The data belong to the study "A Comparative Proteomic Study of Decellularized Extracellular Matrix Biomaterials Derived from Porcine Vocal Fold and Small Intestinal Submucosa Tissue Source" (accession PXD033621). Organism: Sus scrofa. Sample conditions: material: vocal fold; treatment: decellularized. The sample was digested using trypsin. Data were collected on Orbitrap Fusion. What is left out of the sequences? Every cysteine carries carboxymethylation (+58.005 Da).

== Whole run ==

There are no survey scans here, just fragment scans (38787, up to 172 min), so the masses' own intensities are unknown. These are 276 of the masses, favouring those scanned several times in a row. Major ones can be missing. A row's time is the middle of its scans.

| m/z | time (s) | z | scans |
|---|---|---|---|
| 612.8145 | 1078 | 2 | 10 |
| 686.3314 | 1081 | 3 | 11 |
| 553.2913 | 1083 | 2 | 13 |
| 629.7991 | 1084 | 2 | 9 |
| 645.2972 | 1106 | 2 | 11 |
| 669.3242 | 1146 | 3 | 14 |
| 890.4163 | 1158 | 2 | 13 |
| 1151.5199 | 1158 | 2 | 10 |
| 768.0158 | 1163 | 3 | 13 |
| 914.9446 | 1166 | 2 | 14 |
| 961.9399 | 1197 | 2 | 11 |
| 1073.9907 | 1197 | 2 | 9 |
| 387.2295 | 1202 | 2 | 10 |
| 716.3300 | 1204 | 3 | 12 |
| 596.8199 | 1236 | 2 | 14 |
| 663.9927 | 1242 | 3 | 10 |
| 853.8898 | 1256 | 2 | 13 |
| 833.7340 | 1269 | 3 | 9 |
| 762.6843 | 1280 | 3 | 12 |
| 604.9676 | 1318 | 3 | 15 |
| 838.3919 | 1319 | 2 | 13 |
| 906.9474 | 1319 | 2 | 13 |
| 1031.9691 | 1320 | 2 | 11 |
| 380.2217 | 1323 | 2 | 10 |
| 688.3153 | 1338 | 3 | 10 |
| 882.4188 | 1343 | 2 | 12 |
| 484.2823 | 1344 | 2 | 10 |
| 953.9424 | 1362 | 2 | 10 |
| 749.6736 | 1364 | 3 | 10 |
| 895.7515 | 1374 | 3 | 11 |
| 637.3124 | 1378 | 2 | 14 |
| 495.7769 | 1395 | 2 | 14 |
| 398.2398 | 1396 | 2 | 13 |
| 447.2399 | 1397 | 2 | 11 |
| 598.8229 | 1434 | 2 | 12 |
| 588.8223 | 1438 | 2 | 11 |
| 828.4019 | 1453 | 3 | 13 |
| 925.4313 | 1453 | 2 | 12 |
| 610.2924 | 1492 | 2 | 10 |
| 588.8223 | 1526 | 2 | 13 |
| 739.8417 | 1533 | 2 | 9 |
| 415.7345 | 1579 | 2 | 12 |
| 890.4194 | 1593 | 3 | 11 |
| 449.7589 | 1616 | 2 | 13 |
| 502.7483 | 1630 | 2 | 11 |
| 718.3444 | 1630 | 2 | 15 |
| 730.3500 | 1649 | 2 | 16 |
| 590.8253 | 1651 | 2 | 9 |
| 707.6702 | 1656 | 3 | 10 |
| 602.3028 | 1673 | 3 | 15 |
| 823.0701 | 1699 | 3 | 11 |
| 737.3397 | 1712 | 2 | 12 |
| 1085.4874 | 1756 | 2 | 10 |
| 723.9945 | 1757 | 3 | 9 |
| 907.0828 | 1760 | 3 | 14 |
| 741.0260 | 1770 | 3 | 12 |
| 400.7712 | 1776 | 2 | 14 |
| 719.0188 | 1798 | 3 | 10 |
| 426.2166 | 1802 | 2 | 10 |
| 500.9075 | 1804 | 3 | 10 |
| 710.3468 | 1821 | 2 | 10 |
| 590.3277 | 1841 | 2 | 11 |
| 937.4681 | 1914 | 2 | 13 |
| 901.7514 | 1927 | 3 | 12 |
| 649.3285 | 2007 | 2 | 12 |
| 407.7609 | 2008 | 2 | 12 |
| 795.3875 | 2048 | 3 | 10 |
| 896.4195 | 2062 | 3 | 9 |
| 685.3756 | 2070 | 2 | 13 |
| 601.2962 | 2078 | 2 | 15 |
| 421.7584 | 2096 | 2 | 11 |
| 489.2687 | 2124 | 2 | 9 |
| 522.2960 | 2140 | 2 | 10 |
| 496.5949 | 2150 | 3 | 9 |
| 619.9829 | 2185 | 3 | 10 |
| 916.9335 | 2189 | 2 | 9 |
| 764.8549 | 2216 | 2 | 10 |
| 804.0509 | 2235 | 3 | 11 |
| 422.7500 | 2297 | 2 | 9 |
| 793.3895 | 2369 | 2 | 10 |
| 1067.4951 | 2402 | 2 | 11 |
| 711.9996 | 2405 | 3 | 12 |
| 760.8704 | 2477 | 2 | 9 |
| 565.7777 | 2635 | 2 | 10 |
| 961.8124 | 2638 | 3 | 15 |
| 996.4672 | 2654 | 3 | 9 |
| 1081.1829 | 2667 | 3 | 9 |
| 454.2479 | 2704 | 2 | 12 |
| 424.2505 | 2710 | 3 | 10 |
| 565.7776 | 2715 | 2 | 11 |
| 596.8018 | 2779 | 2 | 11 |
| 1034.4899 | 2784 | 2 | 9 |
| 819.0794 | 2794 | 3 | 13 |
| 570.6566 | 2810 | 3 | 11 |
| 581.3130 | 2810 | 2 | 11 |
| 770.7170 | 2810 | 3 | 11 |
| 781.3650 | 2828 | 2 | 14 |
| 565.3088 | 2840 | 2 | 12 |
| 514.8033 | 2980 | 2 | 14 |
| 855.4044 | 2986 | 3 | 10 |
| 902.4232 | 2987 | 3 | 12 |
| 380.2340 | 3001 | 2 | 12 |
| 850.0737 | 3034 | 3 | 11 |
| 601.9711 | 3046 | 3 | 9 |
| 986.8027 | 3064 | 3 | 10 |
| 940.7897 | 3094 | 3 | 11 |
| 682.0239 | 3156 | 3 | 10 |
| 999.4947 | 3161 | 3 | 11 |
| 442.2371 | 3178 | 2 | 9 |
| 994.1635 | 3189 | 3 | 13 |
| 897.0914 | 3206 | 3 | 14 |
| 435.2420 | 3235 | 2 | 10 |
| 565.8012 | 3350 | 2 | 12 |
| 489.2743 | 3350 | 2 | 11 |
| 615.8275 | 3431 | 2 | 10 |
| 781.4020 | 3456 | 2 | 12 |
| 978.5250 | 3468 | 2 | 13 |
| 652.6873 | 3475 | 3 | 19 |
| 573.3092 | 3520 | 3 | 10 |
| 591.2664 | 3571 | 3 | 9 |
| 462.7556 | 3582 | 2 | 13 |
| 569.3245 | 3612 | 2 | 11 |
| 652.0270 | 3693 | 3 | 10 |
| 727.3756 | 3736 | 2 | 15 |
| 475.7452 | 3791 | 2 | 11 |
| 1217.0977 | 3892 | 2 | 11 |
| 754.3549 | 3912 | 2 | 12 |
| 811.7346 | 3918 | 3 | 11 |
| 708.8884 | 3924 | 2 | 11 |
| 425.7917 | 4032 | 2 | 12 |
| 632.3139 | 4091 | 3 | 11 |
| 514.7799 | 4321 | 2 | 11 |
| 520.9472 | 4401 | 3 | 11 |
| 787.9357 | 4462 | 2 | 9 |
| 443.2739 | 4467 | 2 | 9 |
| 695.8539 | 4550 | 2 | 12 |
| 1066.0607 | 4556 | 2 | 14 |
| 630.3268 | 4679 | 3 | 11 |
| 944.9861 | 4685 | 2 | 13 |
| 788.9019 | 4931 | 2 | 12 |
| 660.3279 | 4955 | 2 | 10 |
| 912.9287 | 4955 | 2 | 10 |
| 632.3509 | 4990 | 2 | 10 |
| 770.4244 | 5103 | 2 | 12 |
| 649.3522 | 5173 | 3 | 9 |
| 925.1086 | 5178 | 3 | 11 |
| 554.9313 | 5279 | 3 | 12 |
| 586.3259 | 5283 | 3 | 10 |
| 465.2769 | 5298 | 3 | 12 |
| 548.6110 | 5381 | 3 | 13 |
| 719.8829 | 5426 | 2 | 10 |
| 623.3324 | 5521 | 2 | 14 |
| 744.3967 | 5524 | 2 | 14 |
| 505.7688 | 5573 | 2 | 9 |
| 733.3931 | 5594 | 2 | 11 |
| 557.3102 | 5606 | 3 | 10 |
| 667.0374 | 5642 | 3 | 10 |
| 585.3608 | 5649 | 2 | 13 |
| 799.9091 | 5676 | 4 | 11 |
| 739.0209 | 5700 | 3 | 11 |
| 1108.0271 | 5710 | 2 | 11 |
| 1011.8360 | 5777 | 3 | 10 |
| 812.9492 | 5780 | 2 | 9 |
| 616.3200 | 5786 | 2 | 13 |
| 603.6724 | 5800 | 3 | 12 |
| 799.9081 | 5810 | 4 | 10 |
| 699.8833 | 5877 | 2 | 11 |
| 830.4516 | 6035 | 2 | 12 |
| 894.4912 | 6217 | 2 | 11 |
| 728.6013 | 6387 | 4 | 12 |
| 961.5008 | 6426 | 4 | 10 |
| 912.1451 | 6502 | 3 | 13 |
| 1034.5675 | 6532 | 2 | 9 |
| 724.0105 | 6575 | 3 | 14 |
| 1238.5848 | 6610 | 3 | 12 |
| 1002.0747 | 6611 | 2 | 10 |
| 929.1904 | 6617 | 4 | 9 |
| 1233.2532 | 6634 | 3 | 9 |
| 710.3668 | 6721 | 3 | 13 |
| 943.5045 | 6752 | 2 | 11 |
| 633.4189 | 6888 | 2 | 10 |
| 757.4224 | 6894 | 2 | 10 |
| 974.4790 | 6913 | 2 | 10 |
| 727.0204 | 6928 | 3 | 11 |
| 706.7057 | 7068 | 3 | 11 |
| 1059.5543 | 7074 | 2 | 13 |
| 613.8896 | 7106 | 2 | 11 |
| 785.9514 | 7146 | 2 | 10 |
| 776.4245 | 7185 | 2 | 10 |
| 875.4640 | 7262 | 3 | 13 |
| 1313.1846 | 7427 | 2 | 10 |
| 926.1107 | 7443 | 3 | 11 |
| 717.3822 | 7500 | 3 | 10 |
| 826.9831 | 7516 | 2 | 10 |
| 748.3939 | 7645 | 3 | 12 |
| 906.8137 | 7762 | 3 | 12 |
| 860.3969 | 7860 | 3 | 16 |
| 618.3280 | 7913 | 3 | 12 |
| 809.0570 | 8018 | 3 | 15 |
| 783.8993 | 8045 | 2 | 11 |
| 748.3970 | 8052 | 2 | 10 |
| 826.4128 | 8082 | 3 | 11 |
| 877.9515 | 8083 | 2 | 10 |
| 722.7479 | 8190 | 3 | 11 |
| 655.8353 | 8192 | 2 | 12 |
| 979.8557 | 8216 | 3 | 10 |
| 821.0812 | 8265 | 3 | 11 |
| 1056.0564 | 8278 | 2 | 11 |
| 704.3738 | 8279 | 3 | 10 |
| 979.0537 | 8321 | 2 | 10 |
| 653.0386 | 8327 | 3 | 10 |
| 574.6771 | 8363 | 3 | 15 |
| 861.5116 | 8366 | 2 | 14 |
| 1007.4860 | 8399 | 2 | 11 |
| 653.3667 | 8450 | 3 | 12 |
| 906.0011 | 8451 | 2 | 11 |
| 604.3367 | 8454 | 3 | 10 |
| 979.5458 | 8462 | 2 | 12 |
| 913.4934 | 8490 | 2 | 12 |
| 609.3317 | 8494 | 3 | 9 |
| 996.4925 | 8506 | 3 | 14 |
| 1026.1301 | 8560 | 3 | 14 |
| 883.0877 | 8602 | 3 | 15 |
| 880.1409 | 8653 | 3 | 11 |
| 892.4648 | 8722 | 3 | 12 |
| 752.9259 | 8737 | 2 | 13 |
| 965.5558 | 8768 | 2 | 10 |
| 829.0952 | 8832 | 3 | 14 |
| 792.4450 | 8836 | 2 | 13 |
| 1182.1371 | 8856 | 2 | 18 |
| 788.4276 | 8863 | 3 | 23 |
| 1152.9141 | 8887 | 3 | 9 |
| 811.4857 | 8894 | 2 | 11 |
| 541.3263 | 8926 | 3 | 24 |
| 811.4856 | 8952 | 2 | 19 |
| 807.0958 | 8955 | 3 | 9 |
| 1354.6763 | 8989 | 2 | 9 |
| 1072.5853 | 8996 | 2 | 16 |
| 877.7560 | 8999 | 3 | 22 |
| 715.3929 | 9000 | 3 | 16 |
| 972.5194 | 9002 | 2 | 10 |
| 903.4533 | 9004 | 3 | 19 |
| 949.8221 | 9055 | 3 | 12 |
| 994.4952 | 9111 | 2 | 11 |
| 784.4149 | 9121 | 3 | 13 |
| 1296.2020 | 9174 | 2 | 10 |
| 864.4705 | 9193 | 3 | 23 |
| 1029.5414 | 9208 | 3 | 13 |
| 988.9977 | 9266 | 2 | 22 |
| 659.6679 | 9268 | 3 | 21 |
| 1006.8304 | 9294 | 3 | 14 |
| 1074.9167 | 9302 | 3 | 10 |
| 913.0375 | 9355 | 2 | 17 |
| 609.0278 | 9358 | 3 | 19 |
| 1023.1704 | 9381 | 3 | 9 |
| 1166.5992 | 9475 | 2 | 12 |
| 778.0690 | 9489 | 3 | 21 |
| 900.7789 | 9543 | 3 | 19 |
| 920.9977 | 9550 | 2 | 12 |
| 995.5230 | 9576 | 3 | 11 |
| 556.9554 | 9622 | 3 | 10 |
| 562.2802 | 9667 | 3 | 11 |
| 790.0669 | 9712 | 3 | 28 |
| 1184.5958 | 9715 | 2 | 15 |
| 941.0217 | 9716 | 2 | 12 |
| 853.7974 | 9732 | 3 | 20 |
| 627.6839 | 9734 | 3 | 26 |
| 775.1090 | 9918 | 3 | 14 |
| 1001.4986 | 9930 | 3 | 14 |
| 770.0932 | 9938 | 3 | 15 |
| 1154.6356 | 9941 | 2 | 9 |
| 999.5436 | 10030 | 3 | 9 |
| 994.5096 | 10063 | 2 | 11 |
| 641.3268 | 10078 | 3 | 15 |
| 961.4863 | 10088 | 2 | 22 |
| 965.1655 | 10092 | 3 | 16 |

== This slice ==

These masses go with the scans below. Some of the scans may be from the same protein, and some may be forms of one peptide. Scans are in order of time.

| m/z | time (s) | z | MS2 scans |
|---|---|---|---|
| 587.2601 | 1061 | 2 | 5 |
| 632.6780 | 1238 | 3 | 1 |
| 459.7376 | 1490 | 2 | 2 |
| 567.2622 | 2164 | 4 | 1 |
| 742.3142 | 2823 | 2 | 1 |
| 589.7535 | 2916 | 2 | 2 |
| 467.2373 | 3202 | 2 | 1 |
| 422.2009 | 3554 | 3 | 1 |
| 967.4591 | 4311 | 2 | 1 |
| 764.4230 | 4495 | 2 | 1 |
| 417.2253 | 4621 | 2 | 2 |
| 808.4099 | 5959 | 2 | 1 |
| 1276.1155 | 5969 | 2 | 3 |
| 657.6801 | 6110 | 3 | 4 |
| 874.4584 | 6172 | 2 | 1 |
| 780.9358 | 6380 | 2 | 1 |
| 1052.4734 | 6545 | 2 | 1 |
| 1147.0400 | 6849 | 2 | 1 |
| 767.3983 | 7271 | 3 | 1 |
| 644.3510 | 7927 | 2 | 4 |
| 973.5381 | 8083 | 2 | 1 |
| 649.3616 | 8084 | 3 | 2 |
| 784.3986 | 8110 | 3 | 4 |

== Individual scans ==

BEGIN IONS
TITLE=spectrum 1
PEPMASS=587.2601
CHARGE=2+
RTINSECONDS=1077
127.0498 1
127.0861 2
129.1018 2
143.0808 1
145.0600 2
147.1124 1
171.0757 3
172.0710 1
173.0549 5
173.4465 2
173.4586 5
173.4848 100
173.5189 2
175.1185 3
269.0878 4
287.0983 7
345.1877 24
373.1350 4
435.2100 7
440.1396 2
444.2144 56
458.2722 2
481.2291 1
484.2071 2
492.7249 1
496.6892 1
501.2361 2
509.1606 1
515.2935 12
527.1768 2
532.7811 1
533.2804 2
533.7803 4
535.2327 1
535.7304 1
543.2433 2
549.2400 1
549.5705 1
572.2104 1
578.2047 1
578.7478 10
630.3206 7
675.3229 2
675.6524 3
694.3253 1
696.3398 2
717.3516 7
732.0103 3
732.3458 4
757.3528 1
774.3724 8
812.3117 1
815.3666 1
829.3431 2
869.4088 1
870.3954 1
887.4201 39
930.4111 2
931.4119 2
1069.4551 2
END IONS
Likeliest peptide: unassigned

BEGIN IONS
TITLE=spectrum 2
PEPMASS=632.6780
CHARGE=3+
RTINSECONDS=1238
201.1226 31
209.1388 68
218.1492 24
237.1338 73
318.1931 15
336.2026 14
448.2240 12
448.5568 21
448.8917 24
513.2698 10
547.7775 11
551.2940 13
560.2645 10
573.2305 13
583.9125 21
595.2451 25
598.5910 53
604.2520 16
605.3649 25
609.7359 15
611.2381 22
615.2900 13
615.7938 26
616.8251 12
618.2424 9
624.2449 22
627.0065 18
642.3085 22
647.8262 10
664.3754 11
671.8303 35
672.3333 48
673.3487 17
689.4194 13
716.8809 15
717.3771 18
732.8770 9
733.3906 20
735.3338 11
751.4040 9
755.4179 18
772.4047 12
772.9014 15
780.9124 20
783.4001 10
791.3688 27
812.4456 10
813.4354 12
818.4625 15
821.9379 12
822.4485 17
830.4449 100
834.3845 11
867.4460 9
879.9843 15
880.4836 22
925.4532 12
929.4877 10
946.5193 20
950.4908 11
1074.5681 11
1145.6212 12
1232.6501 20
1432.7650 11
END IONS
Likeliest peptide: HVVQSISAQQEKETIAK
Estimated confidence: firm
Source protein: ATP synthase subunit b (A0A4X1TA12)
Ions assigned:
* 201.1226 = y2-NH3
* 209.1388 = a2
* 218.1492 = y2
* 237.1338 = b2
* 318.1931 = b3-H2O
* 336.2026 = b3
* 551.2940 = b5
* 616.8251 = y11^2
* 627.0065 = p-NH3^3
* 664.3754 = b6
* 689.4194 = y6
* 716.8809 = y13^2
* 717.3771 = y13^2 iso1
* 732.8770 = b13^2
* 733.3906 = b7-H2O
* 751.4040 = b7
* 772.4047 = y14-NH3^2
* 772.9014 = y14-NH3^2 iso1
* 780.9124 = y14^2
* 783.4001 = b14^2
* 818.4625 = y7
* 821.9379 = y15-NH3^2
* 822.4485 = b8
* 830.4449 = y15^2
* 879.9843 = y16^2
* 880.4836 = y16^2 iso1
* 929.4877 = y8-NH3
* 946.5193 = y8
* 950.4908 = b9
* 1074.5681 = y9
* 1145.6212 = y10
* 1232.6501 = y11
* 1432.7650 = y13

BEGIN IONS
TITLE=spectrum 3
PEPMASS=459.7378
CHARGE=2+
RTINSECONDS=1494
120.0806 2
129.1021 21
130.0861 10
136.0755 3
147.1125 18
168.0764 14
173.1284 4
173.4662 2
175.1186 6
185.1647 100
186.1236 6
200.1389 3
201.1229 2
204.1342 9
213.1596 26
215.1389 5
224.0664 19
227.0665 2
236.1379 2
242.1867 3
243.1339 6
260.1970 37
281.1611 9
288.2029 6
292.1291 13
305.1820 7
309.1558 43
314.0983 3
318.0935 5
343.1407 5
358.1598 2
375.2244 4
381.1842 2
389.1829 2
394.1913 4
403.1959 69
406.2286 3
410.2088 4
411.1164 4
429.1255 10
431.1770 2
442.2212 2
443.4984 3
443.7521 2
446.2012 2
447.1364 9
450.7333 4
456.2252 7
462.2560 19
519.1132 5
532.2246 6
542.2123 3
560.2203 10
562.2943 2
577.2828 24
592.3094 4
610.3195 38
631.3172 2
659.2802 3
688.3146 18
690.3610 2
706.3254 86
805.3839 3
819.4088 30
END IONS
Likeliest peptide: unidentified
A peptide near this m/z would explain some peaks: VLEDSDLK, 2+, precursor 459.74. Ions: y1 147.1125, b2 213.1596, y2 260.1970, y3 375.2244, y4 462.2560, y5 577.2828, y6 706.3254, y7 819.4088

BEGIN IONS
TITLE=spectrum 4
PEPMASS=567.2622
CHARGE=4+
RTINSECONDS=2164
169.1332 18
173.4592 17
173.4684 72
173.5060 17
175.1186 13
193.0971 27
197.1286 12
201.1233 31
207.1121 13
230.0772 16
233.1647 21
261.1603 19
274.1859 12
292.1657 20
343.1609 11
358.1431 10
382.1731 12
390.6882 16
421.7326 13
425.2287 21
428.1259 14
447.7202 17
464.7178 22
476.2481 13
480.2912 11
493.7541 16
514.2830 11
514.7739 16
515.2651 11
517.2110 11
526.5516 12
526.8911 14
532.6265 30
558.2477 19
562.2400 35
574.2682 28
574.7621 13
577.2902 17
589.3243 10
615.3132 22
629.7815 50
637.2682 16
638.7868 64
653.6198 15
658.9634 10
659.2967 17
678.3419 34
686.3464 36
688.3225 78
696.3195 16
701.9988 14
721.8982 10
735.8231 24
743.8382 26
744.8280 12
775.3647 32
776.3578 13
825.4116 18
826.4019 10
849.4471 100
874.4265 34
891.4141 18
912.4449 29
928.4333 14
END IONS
Likeliest peptide: YKPVCNQVECHPYLNQSK
Estimated confidence: firm
Source protein: Aldo-keto reductase (AKR1C8, Q2TJA5)
Ions assigned:
* 292.1657 = b2
* 358.1431 = PVC internal
* 382.1731 = b6^2
* 425.2287 = y7^2
* 428.1259 = ECH internal
* 476.2481 = y4
* 493.7541 = y8^2
* 574.2682 = y9^2
* 589.3243 = y5
* 629.7815 = y10-H2O^2
* 638.7868 = y10^2
* 658.9634 = y16^3
* 659.2967 = y16^3 iso1
* 688.3225 = y11^2
* 743.8382 = y12-NH3^2
* 849.4471 = y7
* 891.4141 = b7

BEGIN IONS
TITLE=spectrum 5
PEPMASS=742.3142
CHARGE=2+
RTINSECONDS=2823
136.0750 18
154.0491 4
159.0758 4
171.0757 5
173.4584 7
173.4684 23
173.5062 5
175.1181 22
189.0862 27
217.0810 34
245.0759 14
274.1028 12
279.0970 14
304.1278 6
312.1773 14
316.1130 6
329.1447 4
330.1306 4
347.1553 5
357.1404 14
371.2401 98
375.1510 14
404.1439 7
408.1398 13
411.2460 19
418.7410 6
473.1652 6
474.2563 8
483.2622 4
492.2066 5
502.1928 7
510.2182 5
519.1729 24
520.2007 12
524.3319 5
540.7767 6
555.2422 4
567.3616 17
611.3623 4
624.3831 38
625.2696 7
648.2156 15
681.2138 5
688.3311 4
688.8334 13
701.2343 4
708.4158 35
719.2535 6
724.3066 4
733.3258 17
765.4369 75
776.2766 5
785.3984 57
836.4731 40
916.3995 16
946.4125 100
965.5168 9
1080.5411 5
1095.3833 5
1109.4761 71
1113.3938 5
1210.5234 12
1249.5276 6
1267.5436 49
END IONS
Likeliest peptide: SEGTYCCGPVPVR
Estimated confidence: firm
Source protein: Protein-glutamine gamma-glutamyltransferase 2 (TGM2, A0A8D1U9A1)
Ions assigned:
* 136.0750 = Y immonium
* 159.0758 = GT internal
* 175.1181 = y1
* 189.0862 = a2
* 217.0810 = b2
* 274.1028 = b3
* 347.1553 = a4
* 357.1404 = b4-H2O
* 371.2401 = y3
* 375.1510 = b4
* 520.2007 = b5-H2O
* 555.2422 = y9^2
* 567.3616 = y5
* 624.3831 = y6
* 625.2696 = y11-H2O^2
* 681.2138 = b6-H2O
* 785.3984 = y7
* 946.4125 = y8
* 1095.3833 = b10-H2O
* 1109.4761 = y9
* 1113.3938 = b10
* 1210.5234 = y10
* 1249.5276 = y11-H2O
* 1267.5436 = y11

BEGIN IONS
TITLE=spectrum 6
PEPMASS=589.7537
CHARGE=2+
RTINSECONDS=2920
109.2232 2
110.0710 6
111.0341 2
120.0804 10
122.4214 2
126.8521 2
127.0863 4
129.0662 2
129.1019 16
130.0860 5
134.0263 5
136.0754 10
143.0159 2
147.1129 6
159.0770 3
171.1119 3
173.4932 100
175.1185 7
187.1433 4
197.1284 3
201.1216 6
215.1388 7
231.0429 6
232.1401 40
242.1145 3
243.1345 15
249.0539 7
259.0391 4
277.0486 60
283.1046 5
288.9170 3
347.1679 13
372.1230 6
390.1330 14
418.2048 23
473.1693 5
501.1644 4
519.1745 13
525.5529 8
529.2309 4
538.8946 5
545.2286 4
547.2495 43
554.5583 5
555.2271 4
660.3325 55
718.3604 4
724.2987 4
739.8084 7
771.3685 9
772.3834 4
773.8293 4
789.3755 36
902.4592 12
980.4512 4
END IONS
Likeliest peptide: CDLELEAN(deam)GR
Estimated confidence: firm
Source protein: Protein-glutamine gamma-glutamyltransferase 2 (TGM2, A0A8D1U9A1)
Ions assigned:
* 134.0263 = a1
* 175.1185 = y1
* 215.1388 = LE-CO internal
* 232.1401 = y2
* 243.1345 = LE internal
* 249.0539 = a2
* 259.0391 = b2-H2O
* 277.0486 = b2
* 347.1679 = y3
* 372.1230 = b3-H2O
* 390.1330 = b3
* 418.2048 = y4
* 501.1644 = b4-H2O
* 519.1745 = b4
* 529.2309 = y5-H2O
* 547.2495 = y5
* 660.3325 = y6
* 771.3685 = y7-H2O
* 789.3755 = y7
* 902.4592 = y8

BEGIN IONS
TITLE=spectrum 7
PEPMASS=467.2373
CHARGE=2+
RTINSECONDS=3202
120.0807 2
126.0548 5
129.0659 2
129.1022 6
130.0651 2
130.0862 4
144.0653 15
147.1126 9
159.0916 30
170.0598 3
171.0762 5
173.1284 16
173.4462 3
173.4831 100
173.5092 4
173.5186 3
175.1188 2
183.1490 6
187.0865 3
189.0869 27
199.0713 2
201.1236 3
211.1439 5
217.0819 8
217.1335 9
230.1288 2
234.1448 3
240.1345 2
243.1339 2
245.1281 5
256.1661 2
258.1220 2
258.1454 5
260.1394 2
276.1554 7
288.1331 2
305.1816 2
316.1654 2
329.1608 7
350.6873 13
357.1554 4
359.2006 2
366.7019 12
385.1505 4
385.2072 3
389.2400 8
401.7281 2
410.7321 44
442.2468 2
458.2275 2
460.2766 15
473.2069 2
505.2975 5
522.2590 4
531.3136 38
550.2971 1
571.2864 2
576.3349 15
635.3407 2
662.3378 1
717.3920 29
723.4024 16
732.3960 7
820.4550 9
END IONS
Likeliest peptide: DTWAALEK
Estimated confidence: firm
Source protein: Aldo-keto reductase (AKR1C8, Q2TJA5)
Ions assigned:
* 129.1022 = y1-H2O
* 130.0862 = y1-NH3
* 147.1126 = y1
* 159.0916 = W immonium
* 189.0869 = a2
* 199.0713 = b2-H2O
* 217.0819 = b2
* 256.1661 = AAL internal
* 258.1454 = y2-H2O
* 276.1554 = y2
* 329.1608 = WAA internal
* 350.6873 = y6-NH3^2
* 359.2006 = y6^2
* 385.1505 = b3-H2O
* 385.2072 = AALE internal
* 389.2400 = y3
* 442.2468 = WAAL internal
* 458.2275 = p-H2O^2
* 460.2766 = y4
* 531.3136 = y5
* 717.3920 = y6
Probable second peptide in the scan: IPFASIASK, 2+, precursor 467.27. Ions: b2 211.1439, y2 234.1448, y3 305.1816, y5 505.2975, y6 576.3349, y7 723.4024, y8 820.4550

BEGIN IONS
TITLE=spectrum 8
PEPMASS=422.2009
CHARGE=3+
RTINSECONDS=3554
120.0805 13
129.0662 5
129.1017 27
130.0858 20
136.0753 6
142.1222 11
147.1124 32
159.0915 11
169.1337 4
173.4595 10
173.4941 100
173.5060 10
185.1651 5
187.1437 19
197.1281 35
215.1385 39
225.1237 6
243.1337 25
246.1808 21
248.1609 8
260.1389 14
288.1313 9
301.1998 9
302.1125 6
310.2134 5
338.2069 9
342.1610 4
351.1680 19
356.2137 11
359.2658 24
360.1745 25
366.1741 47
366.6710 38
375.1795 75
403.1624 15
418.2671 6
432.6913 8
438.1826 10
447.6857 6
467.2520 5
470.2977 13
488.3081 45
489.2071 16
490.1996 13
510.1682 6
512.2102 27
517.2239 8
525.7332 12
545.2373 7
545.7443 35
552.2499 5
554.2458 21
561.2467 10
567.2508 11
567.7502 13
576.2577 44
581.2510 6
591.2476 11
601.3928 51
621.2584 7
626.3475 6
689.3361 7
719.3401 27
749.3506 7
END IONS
Likeliest peptide: unassigned

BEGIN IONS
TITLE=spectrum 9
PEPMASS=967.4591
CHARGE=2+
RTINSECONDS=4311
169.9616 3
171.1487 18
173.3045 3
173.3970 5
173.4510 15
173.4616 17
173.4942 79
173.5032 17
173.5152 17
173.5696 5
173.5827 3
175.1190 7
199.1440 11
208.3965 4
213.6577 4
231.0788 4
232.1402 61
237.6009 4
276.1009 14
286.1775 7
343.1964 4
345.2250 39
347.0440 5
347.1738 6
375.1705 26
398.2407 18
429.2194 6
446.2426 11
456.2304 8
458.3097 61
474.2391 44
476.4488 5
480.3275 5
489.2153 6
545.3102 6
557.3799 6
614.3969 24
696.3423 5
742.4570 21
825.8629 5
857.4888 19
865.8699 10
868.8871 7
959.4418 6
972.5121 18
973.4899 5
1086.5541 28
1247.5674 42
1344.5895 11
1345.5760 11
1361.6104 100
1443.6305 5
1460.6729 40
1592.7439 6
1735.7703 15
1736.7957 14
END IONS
Likeliest peptide: VVSGMVNCNDDQGVLLGR
Estimated confidence: firm
Source protein: Protein-glutamine gamma-glutamyltransferase 2 (TGM2, A0A8D1U9A1)
Ions assigned:
* 171.1487 = a2
* 175.1190 = y1
* 199.1440 = b2
* 232.1402 = y2
* 276.1009 = SGM internal
* 286.1775 = b3
* 343.1964 = b4
* 345.2250 = y3
* 375.1705 = VSGM internal
* 398.2407 = QGVL internal
* 446.2426 = a5
* 456.2304 = b5-H2O
* 458.3097 = y4
* 474.2391 = b5
* 557.3799 = y5
* 614.3969 = y6
* 742.4570 = y7
* 857.4888 = y8
* 972.5121 = y9
* 1086.5541 = y10
* 1247.5674 = y11
* 1344.5895 = y12-NH3
* 1361.6104 = y12
* 1460.6729 = y13
* 1735.7703 = y16

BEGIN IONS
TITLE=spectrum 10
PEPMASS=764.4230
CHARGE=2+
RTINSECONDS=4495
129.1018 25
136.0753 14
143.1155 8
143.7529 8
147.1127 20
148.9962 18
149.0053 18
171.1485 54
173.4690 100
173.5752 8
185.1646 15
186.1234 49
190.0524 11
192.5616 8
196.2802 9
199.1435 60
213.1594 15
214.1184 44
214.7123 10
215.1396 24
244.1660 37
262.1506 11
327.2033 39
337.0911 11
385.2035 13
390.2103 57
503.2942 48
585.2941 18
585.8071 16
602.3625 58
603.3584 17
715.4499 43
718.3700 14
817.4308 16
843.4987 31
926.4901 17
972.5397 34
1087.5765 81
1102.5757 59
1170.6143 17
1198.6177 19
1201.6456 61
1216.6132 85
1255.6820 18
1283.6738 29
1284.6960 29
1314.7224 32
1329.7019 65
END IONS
Likeliest peptide: VVIEDEQLVLGASR
Estimated confidence: firm
Source protein: Twinfilin actin binding protein 2 (TWF2, A0A5G2Q7I8)
Ions assigned:
* 171.1485 = a2
* 185.1646 = VI-CO internal
* 199.1435 = b2
* 213.1594 = VI internal
* 262.1506 = y2
* 390.2103 = y4
* 503.2942 = y5
* 602.3625 = y6
* 715.4499 = y7
* 843.4987 = y8
* 926.4901 = b8
* 972.5397 = y9
* 1087.5765 = y10
* 1198.6177 = y11-H2O
* 1216.6132 = y11
* 1329.7019 = y12

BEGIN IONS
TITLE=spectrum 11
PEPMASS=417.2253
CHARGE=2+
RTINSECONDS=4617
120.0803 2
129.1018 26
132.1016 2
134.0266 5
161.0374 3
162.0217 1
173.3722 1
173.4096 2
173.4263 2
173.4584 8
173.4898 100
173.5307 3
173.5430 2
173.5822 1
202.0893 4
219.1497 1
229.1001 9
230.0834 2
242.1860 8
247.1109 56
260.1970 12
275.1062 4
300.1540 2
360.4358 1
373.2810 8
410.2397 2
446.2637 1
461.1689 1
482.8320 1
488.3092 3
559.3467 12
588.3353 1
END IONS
Likeliest peptide: CIADLKL
Estimated confidence: firm
Source protein: ATP synthase subunit b (A0A4X1TA12)
Ions assigned:
* 132.1016 = y1
* 134.0266 = a1
* 242.1860 = y2-H2O
* 247.1109 = a2
* 260.1970 = y2
* 275.1062 = b2
* 300.1540 = IAD internal
* 373.2810 = y3
* 461.1689 = b4
* 488.3092 = y4
* 559.3467 = y5

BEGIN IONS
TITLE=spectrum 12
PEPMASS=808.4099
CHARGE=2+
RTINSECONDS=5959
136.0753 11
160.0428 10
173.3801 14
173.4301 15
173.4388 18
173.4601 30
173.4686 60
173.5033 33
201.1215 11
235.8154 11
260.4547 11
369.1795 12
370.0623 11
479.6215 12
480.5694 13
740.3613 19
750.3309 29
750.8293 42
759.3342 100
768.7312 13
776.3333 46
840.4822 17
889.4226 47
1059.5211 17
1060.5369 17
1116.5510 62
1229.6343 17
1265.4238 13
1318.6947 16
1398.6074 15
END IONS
Likeliest peptide: EGISLGGILGQACSPR
Estimated confidence: good
Source protein: Protein phosphatase 1 regulatory subunit 3A (PPP1R3A, A0A8D2BJC8)
Ions assigned:
* 369.1795 = b4-H2O
* 776.3333 = y7
* 840.4822 = b9
* 889.4226 = y8
* 1059.5211 = y10
* 1116.5510 = y11
* 1229.6343 = y12

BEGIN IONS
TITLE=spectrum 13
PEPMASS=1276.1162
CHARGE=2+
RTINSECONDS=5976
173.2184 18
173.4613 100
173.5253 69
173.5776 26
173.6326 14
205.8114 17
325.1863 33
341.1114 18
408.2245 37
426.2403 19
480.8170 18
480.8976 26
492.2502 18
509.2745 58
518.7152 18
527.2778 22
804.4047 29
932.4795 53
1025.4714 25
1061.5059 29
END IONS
Likeliest peptide: NPLTTPLSGCTFTVEGAGLTEEQK
Estimated confidence: good
Source protein: Protein-glutamine gamma-glutamyltransferase 2 (TGM2, A0A8D1U9A1)
Ions assigned:
* 325.1863 = b3
* 408.2245 = b4-H2O
* 426.2403 = b4
* 509.2745 = b5-H2O
* 527.2778 = b5
* 804.4047 = y7
* 932.4795 = y9
* 1025.4714 = b10-NH3
* 1061.5059 = y10

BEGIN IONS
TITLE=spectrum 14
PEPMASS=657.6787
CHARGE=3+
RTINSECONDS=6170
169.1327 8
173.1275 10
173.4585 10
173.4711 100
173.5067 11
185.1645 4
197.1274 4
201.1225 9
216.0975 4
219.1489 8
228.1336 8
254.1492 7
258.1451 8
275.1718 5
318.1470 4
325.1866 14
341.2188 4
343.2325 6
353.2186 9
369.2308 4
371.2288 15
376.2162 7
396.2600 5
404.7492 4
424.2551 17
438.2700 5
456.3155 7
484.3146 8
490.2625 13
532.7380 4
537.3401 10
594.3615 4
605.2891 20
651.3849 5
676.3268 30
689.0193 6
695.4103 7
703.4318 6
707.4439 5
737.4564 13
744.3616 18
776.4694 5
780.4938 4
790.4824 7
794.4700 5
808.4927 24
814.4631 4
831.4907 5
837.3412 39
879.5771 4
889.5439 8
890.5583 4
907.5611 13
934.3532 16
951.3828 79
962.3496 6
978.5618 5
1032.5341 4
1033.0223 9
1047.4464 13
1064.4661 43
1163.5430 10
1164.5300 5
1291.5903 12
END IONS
Likeliest peptide: ISLGLPVGAVINCADNTGAK
Estimated confidence: firm
Source protein: Large ribosomal subunit protein uL14 (RPL23, P62831)
Ions assigned:
* 169.1327 = PV-CO internal
* 173.1275 = a2
* 197.1274 = PV internal
* 201.1225 = b2
* 216.0975 = NT internal
* 228.1336 = IN internal
* 254.1492 = PVG internal
* 258.1451 = y3-NH3
* 275.1718 = y3
* 325.1866 = PVGA internal
* 341.2188 = GAVI internal
* 343.2325 = a4
* 353.2186 = b4-H2O
* 371.2288 = b4
* 376.2162 = y4
* 424.2551 = PVGAV internal
* 456.3155 = a5
* 484.3146 = b5
* 490.2625 = y5
* 532.7380 = y10^2
* 537.3401 = PVGAVI internal
* 605.2891 = y6
* 676.3268 = y7
* 737.4564 = b8
* 744.3616 = y15^2
* 780.4938 = a9
* 790.4824 = b9-H2O
* 808.4927 = b9
* 837.3412 = y8
* 889.5439 = b10-H2O
* 907.5611 = b10
* 934.3532 = y9-NH3
* 951.3828 = y9
* 1047.4464 = y10-NH3
* 1064.4661 = y10
* 1163.5430 = y11
* 1291.5903 = y13

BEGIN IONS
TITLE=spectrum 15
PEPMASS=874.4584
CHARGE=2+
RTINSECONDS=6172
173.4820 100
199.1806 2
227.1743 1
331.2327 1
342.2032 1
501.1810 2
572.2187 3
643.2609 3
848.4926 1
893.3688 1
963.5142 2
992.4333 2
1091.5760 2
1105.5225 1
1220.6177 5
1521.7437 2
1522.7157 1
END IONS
Likeliest peptide: LLDSVEQDFQLEIAK
Estimated confidence: good
Source protein: Twinfilin actin binding protein 2 (TWF2, A0A5G2Q7I8)
Ions assigned:
* 199.1806 = a2
* 227.1743 = b2
* 331.2327 = y3
* 342.2032 = b3
* 848.4926 = y7
* 963.5142 = y8
* 1091.5760 = y9
* 1220.6177 = y10
* 1521.7437 = y13

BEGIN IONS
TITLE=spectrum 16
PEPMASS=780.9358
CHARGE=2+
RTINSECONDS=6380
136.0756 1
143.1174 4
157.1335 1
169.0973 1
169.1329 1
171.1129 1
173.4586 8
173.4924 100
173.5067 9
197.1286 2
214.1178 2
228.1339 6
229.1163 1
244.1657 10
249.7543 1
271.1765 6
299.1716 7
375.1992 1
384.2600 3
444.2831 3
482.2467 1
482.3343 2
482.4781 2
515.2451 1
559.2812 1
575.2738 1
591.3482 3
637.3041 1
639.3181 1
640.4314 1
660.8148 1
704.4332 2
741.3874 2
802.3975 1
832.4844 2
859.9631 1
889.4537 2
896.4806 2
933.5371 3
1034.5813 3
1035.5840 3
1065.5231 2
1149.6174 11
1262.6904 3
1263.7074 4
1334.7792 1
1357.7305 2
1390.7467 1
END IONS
Likeliest peptide: GLGAIDTTQLFSIPK
Estimated confidence: firm
Source protein: Phosphoenolpyruvate carboxykinase [GTP], mitochondrial (PCK2, A0A8D0XWI0)
Ions assigned:
* 143.1174 = a2
* 171.1129 = b2
* 228.1339 = b3
* 244.1657 = y2
* 271.1765 = a4
* 299.1716 = b4
* 444.2831 = y4
* 591.3482 = y5
* 704.4332 = y6
* 832.4844 = y7
* 933.5371 = y8
* 1034.5813 = y9
* 1035.5840 = y9 iso1
* 1149.6174 = y10
* 1262.6904 = y11
* 1390.7467 = y13

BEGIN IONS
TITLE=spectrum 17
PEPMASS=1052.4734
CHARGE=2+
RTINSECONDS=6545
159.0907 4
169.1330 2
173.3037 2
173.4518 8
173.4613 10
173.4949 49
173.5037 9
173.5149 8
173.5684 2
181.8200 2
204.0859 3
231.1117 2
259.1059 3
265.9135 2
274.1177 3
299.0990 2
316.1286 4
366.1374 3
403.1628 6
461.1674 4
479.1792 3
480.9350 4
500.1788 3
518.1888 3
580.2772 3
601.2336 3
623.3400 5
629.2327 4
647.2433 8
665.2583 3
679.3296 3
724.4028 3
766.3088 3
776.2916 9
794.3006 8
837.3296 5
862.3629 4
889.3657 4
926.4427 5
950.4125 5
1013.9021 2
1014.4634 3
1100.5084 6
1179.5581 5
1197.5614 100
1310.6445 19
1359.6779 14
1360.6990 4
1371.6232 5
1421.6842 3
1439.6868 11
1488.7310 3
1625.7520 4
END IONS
Likeliest peptide: EFDSWELPSSSTDFDLTK
Estimated confidence: good
Source protein: Protein phosphatase 1 regulatory subunit 3A (PPP1R3A, A0A8D2BJC8)
Ions assigned:
* 159.0907 = W immonium
* 259.1059 = b2-H2O
* 274.1177 = SW internal
* 316.1286 = WE internal
* 403.1628 = SWE internal
* 461.1674 = b4-H2O
* 479.1792 = b4
* 518.1888 = DSWE internal
* 623.3400 = y5
* 647.2433 = b5-H2O
* 665.2583 = b5
* 776.2916 = b6-H2O
* 794.3006 = b6
* 889.3657 = b7-H2O
* 926.4427 = y8
* 1100.5084 = y10
* 1179.5581 = y11-H2O
* 1197.5614 = y11
* 1310.6445 = y12
* 1421.6842 = y13-H2O
* 1439.6868 = y13
* 1625.7520 = y14

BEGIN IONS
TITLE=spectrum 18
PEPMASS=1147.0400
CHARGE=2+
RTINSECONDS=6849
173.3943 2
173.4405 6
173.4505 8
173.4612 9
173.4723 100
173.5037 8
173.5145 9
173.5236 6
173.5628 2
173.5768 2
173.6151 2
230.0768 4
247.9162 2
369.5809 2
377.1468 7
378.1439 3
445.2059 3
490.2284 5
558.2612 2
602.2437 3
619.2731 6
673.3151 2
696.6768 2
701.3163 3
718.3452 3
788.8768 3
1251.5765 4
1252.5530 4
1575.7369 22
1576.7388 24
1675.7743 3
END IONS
Likeliest peptide: DNFLEVPNLSDSLSEDEEIK
Estimated confidence: good
Source protein: Protein phosphatase 1 regulatory subunit 3A (PPP1R3A, A0A8D2BJC8)
Ions assigned:
* 230.0768 = b2
* 377.1468 = b3
* 490.2284 = b4
* 602.2437 = b5-NH3
* 619.2731 = b5
* 701.3163 = b6-NH3
* 718.3452 = b6
* 1251.5765 = y11
* 1575.7369 = y14
* 1576.7388 = y14 iso1

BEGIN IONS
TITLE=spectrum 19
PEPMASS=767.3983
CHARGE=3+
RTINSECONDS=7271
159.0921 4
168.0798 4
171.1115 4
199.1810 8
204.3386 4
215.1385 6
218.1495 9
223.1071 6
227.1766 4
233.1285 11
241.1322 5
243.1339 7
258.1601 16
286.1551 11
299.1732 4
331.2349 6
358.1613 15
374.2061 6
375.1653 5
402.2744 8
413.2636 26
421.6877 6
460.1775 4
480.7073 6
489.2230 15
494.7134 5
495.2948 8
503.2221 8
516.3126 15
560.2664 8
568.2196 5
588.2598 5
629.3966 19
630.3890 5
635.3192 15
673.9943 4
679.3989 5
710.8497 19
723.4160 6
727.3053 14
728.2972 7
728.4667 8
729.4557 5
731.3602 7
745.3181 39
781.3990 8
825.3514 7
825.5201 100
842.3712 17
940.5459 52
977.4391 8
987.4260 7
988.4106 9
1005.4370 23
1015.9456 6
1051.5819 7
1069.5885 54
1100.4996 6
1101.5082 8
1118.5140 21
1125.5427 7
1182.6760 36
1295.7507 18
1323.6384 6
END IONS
Likeliest peptide: WVEESNPYLLEDPVLNAIAK
Estimated confidence: firm
Source protein: Aldo-keto reductase (AKR1C8, Q2TJA5)
Ions assigned:
* 159.0921 = W immonium
* 199.1810 = LL-CO internal
* 215.1385 = LE-CO internal
* 218.1495 = y2
* 227.1766 = LL internal
* 243.1339 = LE internal
* 258.1601 = a2
* 286.1551 = b2
* 299.1732 = LNA internal
* 331.2349 = y3
* 358.1613 = VEE internal
* 374.2061 = PYL internal
* 375.1653 = NPY internal
* 402.2744 = y4
* 413.2636 = y8^2
* 495.2948 = PVLNA internal
* 516.3126 = y5
* 629.3966 = y6
* 727.3053 = b6-H2O
* 728.2972 = b6-NH3
* 728.4667 = y7
* 731.3602 = PYLLED internal
* 745.3181 = b6
* 825.3514 = b7-NH3
* 825.5201 = y8
* 842.3712 = b7
* 940.5459 = y9
* 977.4391 = a8
* 987.4260 = b8-H2O
* 988.4106 = b8-NH3
* 1005.4370 = b8
* 1051.5819 = y10-H2O
* 1069.5885 = y10
* 1100.4996 = b9-H2O
* 1101.5082 = b9-H2O iso1
* 1118.5140 = b9
* 1182.6760 = y11
* 1295.7507 = y12

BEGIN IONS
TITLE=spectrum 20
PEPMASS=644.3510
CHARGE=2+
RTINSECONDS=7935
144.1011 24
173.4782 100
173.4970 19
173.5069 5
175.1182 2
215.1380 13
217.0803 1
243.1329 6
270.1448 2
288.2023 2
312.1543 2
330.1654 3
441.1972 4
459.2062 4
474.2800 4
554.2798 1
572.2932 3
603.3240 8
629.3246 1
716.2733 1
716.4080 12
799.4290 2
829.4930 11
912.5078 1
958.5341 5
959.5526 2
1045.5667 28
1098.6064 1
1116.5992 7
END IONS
Likeliest peptide: unknown

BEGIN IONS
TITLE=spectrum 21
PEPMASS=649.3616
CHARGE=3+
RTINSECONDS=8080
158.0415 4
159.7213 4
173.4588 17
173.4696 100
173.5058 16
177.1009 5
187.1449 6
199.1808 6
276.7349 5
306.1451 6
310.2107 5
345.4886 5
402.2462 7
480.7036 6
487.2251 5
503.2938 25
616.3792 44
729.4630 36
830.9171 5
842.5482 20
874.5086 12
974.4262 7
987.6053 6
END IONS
Likeliest peptide: GFTLNDAANSLLIITQVR
Estimated confidence: good
Source protein: Leucine-rich PPR motif-containing protein, mitochondrial (LRPPRC, A0A8D1Z031)
Ions assigned:
* 177.1009 = a2
* 306.1451 = b3
* 402.2462 = y3
* 503.2938 = y4
* 616.3792 = y5
* 729.4630 = y6
* 842.5482 = y7
* 974.4262 = b10-NH3

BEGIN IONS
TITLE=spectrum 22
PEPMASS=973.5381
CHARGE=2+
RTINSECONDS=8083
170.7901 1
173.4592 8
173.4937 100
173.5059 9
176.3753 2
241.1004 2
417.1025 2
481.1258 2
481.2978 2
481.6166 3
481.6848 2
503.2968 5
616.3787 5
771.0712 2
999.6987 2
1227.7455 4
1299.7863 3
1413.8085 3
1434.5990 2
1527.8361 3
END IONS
Likeliest peptide: GFTLNDAANSLLIITQVR
Estimated confidence: good
Source protein: Leucine-rich PPR motif-containing protein, mitochondrial (LRPPRC, A0A8D1Z031)
Ions assigned:
* 503.2968 = y4
* 616.3787 = y5
* 1227.7455 = y11
* 1413.8085 = y13

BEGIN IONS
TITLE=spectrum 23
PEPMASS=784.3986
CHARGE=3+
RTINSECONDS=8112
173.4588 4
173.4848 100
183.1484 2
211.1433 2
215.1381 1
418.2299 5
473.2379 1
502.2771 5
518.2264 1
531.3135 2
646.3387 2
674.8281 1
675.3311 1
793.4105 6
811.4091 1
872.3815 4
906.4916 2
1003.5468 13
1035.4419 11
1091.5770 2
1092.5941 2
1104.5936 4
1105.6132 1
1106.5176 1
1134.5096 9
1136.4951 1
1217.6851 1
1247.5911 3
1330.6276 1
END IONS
Likeliest peptide: DIFHTEEYVLTPLFDLPSSK
Estimated confidence: firm
Source protein: Protein phosphatase 1 regulatory subunit 3A (PPP1R3A, A0A8D2BJC8)
Ions assigned:
* 418.2299 = y4
* 473.2379 = PLFD internal
* 502.2771 = y9^2
* 518.2264 = b8^2
* 531.3135 = y5
* 646.3387 = y6
* 674.8281 = b11^2
* 675.3311 = b11^2 iso1
* 793.4105 = y7
* 872.3815 = b7
* 906.4916 = y8
* 1003.5468 = y9
* 1035.4419 = b8
* 1104.5936 = y10
* 1106.5176 = a9
* 1134.5096 = b9
* 1217.6851 = y11
* 1247.5911 = b10
* 1330.6276 = b11-H2O

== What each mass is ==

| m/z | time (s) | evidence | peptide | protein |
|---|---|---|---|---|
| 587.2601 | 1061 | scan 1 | unassigned | - |
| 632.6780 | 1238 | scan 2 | HVVQSISAQQEKETIAK | ATP synthase subunit b (A0A4X1TA12) |
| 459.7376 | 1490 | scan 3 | unassigned | - |
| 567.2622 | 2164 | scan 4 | YKPVCNQVECHPYLNQSK | AKR1C8 |
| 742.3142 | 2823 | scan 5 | SEGTYCCGPVPVR | TGM2 |
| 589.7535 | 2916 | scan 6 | CDLELEAN(deam)GR | TGM2 |
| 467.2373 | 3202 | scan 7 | DTWAALEK | AKR1C8 |
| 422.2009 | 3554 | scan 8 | unassigned | - |
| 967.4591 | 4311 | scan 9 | VVSGMVNCNDDQGVLLGR | TGM2 |
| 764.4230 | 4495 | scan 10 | VVIEDEQLVLGASR | TWF2 |
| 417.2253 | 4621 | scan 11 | CIADLKL | ATP synthase subunit b (A0A4X1TA12) |
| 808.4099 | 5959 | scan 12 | EGISLGGILGQACSPR | PPP1R3A |
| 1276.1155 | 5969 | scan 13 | NPLTTPLSGCTFTVEGAGLTEEQK | TGM2 |
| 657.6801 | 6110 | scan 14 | ISLGLPVGAVINCADNTGAK | RPL23 |
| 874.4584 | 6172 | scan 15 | LLDSVEQDFQLEIAK | TWF2 |
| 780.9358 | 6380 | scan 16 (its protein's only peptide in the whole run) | GLGAIDTTQLFSIPK | PCK2 (rests on one peptide) |
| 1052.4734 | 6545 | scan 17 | EFDSWELPSSSTDFDLTK | PPP1R3A |
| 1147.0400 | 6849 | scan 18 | DNFLEVPNLSDSLSEDEEIK | PPP1R3A |
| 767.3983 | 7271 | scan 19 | WVEESNPYLLEDPVLNAIAK | AKR1C8 |
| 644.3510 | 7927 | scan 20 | unassigned | - |
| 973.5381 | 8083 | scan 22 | GFTLNDAANSLLIITQVR | LRPPRC |
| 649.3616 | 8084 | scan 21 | GFTLNDAANSLLIITQVR | LRPPRC |
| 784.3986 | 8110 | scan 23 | DIFHTEEYVLTPLFDLPSSK | PPP1R3A |

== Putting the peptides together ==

- Scans 2 and 11: 2 peptides of ATP synthase subunit b (A0A4X1TA12). These scans cover residues 260-283 of its 294 residues.
- Scans 4, 7 and 19: 3 peptides of Aldo-keto reductase (AKR1C8, Q2TJA5). These scans cover residues 145-152, 183-200 and 226-245 of its 322 residues.
- Scans 5, 6, 9 and 13: 4 peptides of Protein-glutamine gamma-glutamyltransferase 2 (TGM2, A0A8D1U9A1). These scans cover residues 10-19, 223-240, 365-377 and 611-634 of its 687 residues.
- Scans 10 and 15: 2 peptides of Twinfilin actin binding protein 2 (TWF2, A0A5G2Q7I8). These scans cover residues 181-194 and 430-444 of its 500 residues.
- Scans 12, 17, 18 and 23: 4 peptides of Protein phosphatase 1 regulatory subunit 3A (PPP1R3A, A0A8D2BJC8). These scans cover residues 13-32, 82-119 and 601-616 of its 1096 residues.